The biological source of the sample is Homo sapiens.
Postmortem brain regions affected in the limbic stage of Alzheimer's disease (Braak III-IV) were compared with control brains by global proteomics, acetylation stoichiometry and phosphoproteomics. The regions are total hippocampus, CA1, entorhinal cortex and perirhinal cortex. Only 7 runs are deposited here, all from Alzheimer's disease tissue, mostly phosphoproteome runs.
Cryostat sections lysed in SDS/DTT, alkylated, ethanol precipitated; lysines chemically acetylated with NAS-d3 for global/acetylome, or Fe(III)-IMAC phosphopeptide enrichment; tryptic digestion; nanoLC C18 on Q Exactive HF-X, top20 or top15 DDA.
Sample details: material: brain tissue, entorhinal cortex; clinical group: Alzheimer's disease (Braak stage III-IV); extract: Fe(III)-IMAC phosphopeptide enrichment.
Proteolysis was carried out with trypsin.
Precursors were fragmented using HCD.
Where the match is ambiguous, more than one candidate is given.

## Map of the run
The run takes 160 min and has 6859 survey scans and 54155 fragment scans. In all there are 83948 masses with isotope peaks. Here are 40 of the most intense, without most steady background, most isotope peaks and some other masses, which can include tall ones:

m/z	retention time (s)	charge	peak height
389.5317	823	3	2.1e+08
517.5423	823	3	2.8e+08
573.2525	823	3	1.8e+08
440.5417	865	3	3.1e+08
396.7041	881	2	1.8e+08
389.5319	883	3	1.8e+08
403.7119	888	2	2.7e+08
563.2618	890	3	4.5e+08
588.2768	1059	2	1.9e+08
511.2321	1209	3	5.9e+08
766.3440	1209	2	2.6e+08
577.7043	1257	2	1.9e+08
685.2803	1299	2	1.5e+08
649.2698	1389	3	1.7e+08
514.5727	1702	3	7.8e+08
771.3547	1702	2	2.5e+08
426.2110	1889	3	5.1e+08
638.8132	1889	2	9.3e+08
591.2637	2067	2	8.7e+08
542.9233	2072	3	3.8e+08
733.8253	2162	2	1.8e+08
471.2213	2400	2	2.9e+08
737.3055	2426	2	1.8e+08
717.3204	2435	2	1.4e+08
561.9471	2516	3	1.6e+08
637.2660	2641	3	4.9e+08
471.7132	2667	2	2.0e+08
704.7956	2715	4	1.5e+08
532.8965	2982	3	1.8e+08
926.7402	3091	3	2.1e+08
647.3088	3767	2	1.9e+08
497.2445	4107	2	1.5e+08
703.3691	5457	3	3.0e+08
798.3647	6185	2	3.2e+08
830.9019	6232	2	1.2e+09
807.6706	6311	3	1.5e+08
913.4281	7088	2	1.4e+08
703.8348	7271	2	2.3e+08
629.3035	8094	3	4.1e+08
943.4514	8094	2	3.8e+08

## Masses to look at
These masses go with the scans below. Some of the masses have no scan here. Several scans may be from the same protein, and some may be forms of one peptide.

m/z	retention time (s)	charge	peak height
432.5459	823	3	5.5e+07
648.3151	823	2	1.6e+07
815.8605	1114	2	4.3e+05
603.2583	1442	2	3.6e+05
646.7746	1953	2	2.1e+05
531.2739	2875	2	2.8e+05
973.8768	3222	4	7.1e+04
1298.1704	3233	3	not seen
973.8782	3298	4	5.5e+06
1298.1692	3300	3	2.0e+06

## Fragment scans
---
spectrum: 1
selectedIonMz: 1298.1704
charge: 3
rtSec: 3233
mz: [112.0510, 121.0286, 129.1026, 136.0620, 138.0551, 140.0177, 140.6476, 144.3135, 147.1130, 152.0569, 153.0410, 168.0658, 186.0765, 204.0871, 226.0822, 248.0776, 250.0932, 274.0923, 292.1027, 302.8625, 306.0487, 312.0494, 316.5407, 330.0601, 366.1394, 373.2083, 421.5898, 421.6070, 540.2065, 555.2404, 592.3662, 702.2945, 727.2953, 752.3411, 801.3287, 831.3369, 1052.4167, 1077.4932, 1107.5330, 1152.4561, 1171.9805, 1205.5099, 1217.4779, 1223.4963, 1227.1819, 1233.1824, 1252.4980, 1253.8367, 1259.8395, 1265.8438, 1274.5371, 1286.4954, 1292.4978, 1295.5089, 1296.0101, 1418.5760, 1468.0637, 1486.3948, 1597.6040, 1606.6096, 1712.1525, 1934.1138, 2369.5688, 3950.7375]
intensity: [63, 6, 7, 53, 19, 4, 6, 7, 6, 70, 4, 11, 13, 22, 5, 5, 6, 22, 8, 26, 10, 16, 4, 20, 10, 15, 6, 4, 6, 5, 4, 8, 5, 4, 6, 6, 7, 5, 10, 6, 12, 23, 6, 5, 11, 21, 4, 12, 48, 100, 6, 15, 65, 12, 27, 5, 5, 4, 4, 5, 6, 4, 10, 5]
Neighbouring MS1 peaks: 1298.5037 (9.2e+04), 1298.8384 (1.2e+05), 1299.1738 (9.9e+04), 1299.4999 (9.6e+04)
Marked peaks: 147.1130 [y1 +K]; 373.2083 [y3 +PE]; 540.2065 [y4 +S[+79.9663]]; 1205.5099 [y11]; 801.3287 [y14^2 +TKS[+79.9663]]; 702.2945 [b6]; 831.3369 [b7 +E]; 129.1026 [y1-H2O]; 1107.5330 [y11-H3PO4]; 1274.5371 [y12-H3PO4]; 752.3411 [y14-H3PO4^2]; 555.2404 [b5-H2O]; 1295.5089 [b24-H3PO4^2]; 1468.0637 [b27-H2O^2]; 1597.6040 [b29-NH3^2]; 1292.4978 [precursor-NH3^3]; 1296.0101 [b24-H3PO4^2 iso1]
Top hit: EEEGKEEEGGEEEEAEGGEEETKS[+79.9663]PPAEEAAS[+79.9663]PEK (60%) / other (40%)

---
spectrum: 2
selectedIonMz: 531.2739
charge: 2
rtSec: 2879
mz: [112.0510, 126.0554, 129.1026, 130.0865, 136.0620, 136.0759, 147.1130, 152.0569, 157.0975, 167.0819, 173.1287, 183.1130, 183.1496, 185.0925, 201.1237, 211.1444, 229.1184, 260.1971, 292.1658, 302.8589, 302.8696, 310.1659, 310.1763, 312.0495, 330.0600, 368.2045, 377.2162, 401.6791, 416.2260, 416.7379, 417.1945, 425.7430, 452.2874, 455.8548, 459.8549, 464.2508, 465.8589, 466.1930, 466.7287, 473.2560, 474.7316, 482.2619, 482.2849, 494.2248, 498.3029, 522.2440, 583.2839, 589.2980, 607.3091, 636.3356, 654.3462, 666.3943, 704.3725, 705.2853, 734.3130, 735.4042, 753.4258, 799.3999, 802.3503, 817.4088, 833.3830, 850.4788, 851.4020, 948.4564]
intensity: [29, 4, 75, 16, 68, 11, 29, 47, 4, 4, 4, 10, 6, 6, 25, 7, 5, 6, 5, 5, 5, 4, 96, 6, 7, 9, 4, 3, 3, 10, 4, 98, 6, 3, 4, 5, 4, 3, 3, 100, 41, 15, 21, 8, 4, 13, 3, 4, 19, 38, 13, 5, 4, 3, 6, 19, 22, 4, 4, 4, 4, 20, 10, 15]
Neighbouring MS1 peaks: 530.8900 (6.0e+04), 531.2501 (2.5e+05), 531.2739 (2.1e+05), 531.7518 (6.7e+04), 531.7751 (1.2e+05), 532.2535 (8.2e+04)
Marked peaks: 147.1130 [y1 +K]; 260.1971 [y2 +I]; 498.3029 [y4 +TH]; 851.4020 [y7 +SVS[+79.9663]]; 948.4564 [y8 +P]; 474.7316 [y8^2]; 211.1444 [b2 +IP]; 802.3503 [b7]; 401.6791 [b7^2]; 129.1026 [y1-H2O]; 130.0865 [y1-NH3]; 666.3943 [y6-H3PO4]; 753.4258 [y7-H3PO4]; 377.2162 [y7-H3PO4^2]; 850.4788 [y8-H3PO4]; 425.7430 [y8-H3PO4^2]; 704.3725 [b7-H3PO4]; 183.1496 [a2]; 482.2849 [precursor-H3PO4^2]
Top hit: IPSVS[+79.9663]THIK (70%) / IPS[+79.9663]VSTHIK (25%)
The doubt is over which residue is modified.

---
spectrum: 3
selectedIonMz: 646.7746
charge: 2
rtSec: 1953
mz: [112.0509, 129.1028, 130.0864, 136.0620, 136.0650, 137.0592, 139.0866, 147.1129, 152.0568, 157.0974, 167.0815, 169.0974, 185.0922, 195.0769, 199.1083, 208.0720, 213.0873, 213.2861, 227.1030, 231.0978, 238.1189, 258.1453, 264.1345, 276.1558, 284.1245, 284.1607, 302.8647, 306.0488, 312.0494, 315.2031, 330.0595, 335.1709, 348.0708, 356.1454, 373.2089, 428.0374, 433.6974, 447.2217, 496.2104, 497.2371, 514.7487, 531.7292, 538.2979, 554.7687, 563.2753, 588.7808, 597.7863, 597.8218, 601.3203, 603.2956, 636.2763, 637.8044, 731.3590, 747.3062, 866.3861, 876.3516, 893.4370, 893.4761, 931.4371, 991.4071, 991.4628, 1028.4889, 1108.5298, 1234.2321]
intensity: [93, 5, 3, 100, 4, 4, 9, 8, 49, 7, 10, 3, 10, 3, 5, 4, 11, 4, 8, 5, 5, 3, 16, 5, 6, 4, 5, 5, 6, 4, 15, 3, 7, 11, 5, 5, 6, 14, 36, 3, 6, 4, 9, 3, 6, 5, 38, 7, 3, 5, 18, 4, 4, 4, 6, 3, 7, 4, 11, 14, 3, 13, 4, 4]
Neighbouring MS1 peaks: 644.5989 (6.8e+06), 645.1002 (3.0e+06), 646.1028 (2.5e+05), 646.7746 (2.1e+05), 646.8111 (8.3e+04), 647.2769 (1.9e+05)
Marked peaks: 147.1129 [y1 +K]; 276.1558 [y2 +E]; 373.2089 [y3 +P]; 731.3590 [y7]; 931.4371 [y9 +AE]; 1028.4889 [y10 +P]; 514.7487 [y10^2]; 563.2753 [y11^2 +P]; 129.1028 [y1-H2O]; 130.0864 [y1-NH3]; 258.1453 [y2-H2O]; 167.0815 [b2-H3PO4]; 264.1345 [b3-H3PO4]; 335.1709 [b4-H3PO4]; 597.7863 [precursor-H3PO4^2]
Top hit: S[+79.9663]PPAEEAASPEK (99%)

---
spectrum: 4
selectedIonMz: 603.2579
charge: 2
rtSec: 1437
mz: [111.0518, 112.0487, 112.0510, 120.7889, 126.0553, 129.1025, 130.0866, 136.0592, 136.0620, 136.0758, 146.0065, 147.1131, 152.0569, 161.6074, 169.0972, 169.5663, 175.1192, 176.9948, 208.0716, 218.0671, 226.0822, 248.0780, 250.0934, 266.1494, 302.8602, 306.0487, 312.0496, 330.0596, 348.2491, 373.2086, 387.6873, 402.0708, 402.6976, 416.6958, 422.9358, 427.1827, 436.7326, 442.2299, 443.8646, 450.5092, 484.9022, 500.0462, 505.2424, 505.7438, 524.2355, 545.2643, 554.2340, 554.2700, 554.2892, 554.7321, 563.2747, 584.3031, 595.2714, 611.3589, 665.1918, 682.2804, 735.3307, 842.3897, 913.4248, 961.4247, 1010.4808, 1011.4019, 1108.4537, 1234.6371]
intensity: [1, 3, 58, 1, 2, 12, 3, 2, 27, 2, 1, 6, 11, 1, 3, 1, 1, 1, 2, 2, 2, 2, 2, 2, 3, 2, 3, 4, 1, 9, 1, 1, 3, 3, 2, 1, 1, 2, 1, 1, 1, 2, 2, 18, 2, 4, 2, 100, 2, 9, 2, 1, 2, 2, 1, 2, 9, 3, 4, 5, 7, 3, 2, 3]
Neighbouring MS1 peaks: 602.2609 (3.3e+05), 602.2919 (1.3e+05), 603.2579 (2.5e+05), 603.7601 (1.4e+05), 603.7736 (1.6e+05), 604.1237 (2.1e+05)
Marked peaks: 147.1131 [y1 +K]; 373.2086 [y3 +PE]; 682.2804 [y6 +AAS[+79.9663]]; 1011.4019 [y9 +AEE]; 1108.4537 [y10 +P]; 554.7321 [y10^2]; 266.1494 [b3 +PPA]; 524.2355 [b5 +EE]; 595.2714 [b6 +A]; 129.1025 [y1-H2O]; 130.0866 [y1-NH3]; 442.2299 [y4-H3PO4]; 584.3031 [y6-H3PO4]; 842.3897 [y8-H3PO4]; 913.4248 [y9-H3PO4]; 1010.4808 [y10-H3PO4]; 505.7438 [y10-H3PO4^2]; 735.3307 [b8-H3PO4]; 961.4247 [b10-H3PO4]; 554.2700 [precursor-H3PO4^2]; 169.0972 [int PA]; 427.1827 [int PAEE]
Top hit: PPAEEAAS[+79.9663]PEK (99%)

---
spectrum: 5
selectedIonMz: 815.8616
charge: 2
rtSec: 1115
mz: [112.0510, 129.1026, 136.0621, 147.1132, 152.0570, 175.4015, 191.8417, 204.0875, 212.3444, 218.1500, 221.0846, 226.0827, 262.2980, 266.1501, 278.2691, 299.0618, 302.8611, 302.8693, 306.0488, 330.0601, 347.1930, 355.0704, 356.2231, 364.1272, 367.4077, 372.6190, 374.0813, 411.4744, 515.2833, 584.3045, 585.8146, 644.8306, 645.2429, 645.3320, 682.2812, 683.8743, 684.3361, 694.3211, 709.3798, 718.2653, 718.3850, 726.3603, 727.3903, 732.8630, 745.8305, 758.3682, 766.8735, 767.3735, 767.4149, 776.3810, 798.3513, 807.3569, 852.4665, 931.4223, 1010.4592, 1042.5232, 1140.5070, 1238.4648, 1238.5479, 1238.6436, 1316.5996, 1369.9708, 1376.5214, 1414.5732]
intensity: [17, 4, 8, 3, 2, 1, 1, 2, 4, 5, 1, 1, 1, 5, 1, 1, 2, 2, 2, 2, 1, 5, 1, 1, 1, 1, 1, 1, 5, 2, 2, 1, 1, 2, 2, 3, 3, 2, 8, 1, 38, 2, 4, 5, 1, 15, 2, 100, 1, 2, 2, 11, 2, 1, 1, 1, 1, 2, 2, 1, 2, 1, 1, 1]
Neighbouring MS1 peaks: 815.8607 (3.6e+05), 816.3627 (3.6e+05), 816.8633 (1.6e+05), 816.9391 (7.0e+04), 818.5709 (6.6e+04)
Marked peaks: 147.1132 [y1 +K]; 218.1500 [y2 +A]; 347.1930 [y3 +E]; 515.2833 [y5 +PA]; 682.2812 [y6 +S[+79.9663]]; 1010.4592 [y9 +EAK]; 364.1272 [b3 +S[+79.9663]PV]; 129.1026 [y1-H2O]; 584.3045 [y6-H3PO4]; 266.1501 [b3-H3PO4]; 931.4223 [b8-H2O]; 766.8735 [precursor-H3PO4^2]
Top hit: S[+79.9663]PVKEEAKS[+79.9663]PAEAK (90%)

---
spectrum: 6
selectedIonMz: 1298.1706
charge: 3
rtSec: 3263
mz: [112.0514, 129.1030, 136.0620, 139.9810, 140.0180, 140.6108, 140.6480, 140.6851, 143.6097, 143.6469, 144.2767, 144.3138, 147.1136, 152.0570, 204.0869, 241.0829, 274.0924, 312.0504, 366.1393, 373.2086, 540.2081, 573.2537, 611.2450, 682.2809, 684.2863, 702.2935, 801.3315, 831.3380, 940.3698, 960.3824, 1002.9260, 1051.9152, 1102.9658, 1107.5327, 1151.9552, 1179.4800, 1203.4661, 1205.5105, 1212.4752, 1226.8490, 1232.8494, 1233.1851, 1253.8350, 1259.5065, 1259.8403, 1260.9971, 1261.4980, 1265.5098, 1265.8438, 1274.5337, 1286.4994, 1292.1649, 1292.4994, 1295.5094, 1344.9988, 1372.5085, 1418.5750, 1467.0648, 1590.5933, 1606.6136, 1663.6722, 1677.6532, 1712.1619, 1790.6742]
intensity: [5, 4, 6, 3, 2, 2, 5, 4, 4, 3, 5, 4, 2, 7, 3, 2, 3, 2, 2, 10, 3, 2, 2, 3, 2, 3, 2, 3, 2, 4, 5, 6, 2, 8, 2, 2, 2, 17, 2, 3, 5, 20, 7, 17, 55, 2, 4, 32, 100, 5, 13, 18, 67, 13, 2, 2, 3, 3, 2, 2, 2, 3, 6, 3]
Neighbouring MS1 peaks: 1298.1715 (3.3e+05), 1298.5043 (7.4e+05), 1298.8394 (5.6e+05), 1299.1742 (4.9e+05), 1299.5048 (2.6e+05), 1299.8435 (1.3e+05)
Relative to scan 4, the neutral mass is about 2686.99 Da heavier. The peaks in common include that scan's y1, y3 and y6.
Marked peaks: 147.1136 [y1 +K]; 373.2086 [y3 +PE]; 540.2081 [y4 +S[+79.9663]]; 611.2450 [y5 +A]; 682.2809 [y6 +A]; 940.3698 [y8 +EE]; 1205.5105 [y11 +PPA]; 1372.5085 [y12 +S[+79.9663]]; 801.3315 [y14^2 +TK]; 1051.9152 [y19^2]; 1151.9552 [y21^2 +AE]; 1467.0648 [y27^2]; 573.2537 [b5]; 702.2935 [b6 +E]; 831.3380 [b7 +E]; 960.3824 [b8 +E]; 1203.4661 [b11 +GGE]; 1590.5933 [b14 +EEE]; 1790.6742 [b16 +AE]; 1260.9971 [b23^2]; 129.1030 [y1-H2O]; 1107.5327 [y11-H3PO4]; 1274.5337 [y12-H3PO4]; 1002.9260 [y19-H3PO4^2]; 1102.9658 [y21-H3PO4^2]; 241.0829 [b2-H2O]; 684.2863 [b6-H2O]; 1295.5094 [b24-H3PO4^2]; 1265.5098 [precursor-H3PO4^3]; 1292.1649 [precursor-H2O^3]; 1292.4994 [precursor-NH3^3]; 1261.4980 [b23^2 iso1]; 1265.8438 [precursor-H3PO4^3 iso1]
Top hit: EEEGKEEEGGEEEEAEGGEEETKS[+79.9663]PPAEEAAS[+79.9663]PEK (90%)

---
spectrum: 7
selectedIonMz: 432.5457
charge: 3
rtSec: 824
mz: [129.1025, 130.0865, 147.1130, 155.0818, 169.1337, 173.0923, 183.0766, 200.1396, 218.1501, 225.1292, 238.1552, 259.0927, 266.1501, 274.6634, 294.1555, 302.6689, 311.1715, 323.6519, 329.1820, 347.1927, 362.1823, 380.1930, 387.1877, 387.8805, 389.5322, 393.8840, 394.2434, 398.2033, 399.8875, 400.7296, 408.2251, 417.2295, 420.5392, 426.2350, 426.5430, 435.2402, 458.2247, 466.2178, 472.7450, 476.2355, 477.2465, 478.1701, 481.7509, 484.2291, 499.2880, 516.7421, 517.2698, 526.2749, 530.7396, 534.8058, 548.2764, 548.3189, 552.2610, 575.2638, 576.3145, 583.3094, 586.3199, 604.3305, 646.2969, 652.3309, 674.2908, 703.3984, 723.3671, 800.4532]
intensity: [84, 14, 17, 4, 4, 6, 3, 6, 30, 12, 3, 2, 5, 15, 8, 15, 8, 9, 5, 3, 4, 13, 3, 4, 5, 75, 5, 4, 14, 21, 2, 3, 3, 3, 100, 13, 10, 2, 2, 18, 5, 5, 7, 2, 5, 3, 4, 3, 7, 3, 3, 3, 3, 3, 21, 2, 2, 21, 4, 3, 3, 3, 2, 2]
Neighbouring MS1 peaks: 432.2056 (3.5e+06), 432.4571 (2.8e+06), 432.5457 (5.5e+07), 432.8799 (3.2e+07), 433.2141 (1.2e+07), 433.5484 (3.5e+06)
Marked peaks: 147.1130 [y1 +K]; 218.1501 [y2 +A]; 347.1927 [y3 +E]; 476.2355 [y4 +E]; 604.3305 [y5 +K]; 302.6689 [y5^2]; 703.3984 [y6 +V]; 800.4532 [y7 +P]; 400.7296 [y7^2]; 484.2291 [y8^2 +S[+79.9663]]; 548.2764 [y9^2 +K]; 389.5322 [y10^3 +A]; 329.1820 [b3 +EAK]; 575.2638 [b10^2]; 129.1025 [y1-H2O]; 130.0865 [y1-NH3]; 200.1396 [y2-H2O]; 458.2247 [y4-H2O]; 586.3199 [y5-H2O]; 294.1555 [y5-NH3^2]; 435.2402 [y8-H3PO4^2]; 499.2880 [y9-H3PO4^2]; 534.8058 [y10-H3PO4^2]; 183.0766 [b2-H2O]; 311.1715 [b3-H2O]; 398.2033 [b4-H3PO4]; 478.1701 [b4-H2O]; 674.2908 [b6-H2O]; 426.2350 [b8-H3PO4^2]; 466.2178 [b8-H2O^2]; 530.7396 [b9-H2O^2]; 526.2749 [b10-H3PO4^2]; 173.0923 [a2]; 399.8875 [precursor-H3PO4^3]; 426.5430 [precursor-H2O^3]; 259.0927 [int EE]; 387.1877 [int KEE]; 583.3094 [int PVKEE]
Top hit: EAKS[+79.9663]PVKEEAK (99%)

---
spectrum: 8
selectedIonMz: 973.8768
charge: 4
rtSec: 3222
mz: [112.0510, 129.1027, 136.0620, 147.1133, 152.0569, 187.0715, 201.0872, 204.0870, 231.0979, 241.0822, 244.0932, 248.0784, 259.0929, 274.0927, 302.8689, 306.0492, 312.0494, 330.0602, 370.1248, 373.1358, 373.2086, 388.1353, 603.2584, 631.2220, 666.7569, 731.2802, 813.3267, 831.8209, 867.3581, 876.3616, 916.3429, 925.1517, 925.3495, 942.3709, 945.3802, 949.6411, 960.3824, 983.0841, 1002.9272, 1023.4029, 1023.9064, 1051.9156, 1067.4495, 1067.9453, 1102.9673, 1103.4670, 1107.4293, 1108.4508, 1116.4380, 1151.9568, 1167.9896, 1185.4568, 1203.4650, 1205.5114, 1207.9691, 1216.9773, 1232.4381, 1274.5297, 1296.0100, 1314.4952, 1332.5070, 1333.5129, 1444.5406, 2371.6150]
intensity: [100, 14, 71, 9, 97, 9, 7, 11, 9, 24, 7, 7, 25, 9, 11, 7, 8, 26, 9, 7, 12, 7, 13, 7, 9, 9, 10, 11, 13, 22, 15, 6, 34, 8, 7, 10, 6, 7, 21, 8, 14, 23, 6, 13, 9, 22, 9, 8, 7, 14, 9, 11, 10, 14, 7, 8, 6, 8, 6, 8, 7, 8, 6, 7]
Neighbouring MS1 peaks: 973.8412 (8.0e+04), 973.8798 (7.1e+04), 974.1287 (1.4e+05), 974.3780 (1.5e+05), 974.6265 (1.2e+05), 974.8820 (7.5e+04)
Same neutral mass as scan 6, in a different charge state. The peaks in common include that scan's b8, b11, y1, y3, y11, y19^2 and y21^2.
Marked peaks: 147.1133 [y1 +K]; 373.2086 [y3 +PE]; 1108.4508 [y10]; 1205.5114 [y11 +P]; 603.2584 [y11^2]; 1023.4029 [y18^2]; 1051.9156 [y19^2 +G]; 1116.4380 [y20^2 +E]; 1151.9568 [y21^2 +A]; 1107.4293 [y30^3]; 259.0929 [b2 +EE]; 388.1353 [b3 +E]; 960.3824 [b8]; 1203.4650 [b11 +GGE]; 1332.5070 [b12 +E]; 666.7569 [b12^2]; 731.2802 [b13^2 +E]; 129.1027 [y1-H2O]; 1274.5297 [y12-H3PO4]; 1002.9272 [y19-H3PO4^2]; 1067.4495 [y20-H3PO4^2]; 1102.9673 [y21-H3PO4^2]; 1207.9691 [y22-NH3^2]; 241.0822 [b2-H2O]; 370.1248 [b3-H2O]; 813.3267 [b7-H2O]; 942.3709 [b8-H2O]; 1185.4568 [b11-H2O]; 1314.4952 [b12-H2O]; 231.0979 [a2]; 244.0932 [int EGG]; 373.1358 [int EEGG]; 1023.9064 [y18^2 iso1]; 1067.9453 [y20-H3PO4^2 iso1]; 1103.4670 [y21-H3PO4^2 iso1]; 1333.5129 [b12 iso1]
Top hit: EEEGKEEEGGEEEEAEGGEEETKS[+79.9663]PPAEEAAS[+79.9663]PEK (85%) / other (15%)

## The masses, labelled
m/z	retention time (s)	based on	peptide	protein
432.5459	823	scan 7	EAKS[+79.9663]PVKEEAK	NEFH
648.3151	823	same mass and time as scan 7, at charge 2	EAKS[+79.9663]PVKEEAK	NEFH
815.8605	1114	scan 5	S[+79.9663]PVKEEAKS[+79.9663]PAEAK	NEFH
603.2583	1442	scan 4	PPAEEAAS[+79.9663]PEK	NEFH
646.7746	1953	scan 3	S[+79.9663]PPAEEAASPEK	NEFH
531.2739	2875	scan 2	IPSVS[+79.9663]THIK (site uncertain)	NEFH
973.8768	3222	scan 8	EEEGKEEEGGEEEEAEGGEEETKS[+79.9663]PPAEEAAS[+79.9663]PEK	NEFH
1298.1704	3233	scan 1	EEEGKEEEGGEEEEAEGGEEETKS[+79.9663]PPAEEAAS[+79.9663]PEK (uncertain)	NEFH, if the peptide is right
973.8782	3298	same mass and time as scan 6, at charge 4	EEEGKEEEGGEEEEAEGGEEETKS[+79.9663]PPAEEAAS[+79.9663]PEK	NEFH
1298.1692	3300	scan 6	EEEGKEEEGGEEEEAEGGEEETKS[+79.9663]PPAEEAAS[+79.9663]PEK	NEFH

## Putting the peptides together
- Scans 2, 3, 4, 5, 6, 7 and 8: 6 peptides of Neurofilament heavy polypeptide (NEFH, P12036). These scans cover residues 429-437 and 480-531 of its 1020 residues. Scan 1 may belong here too.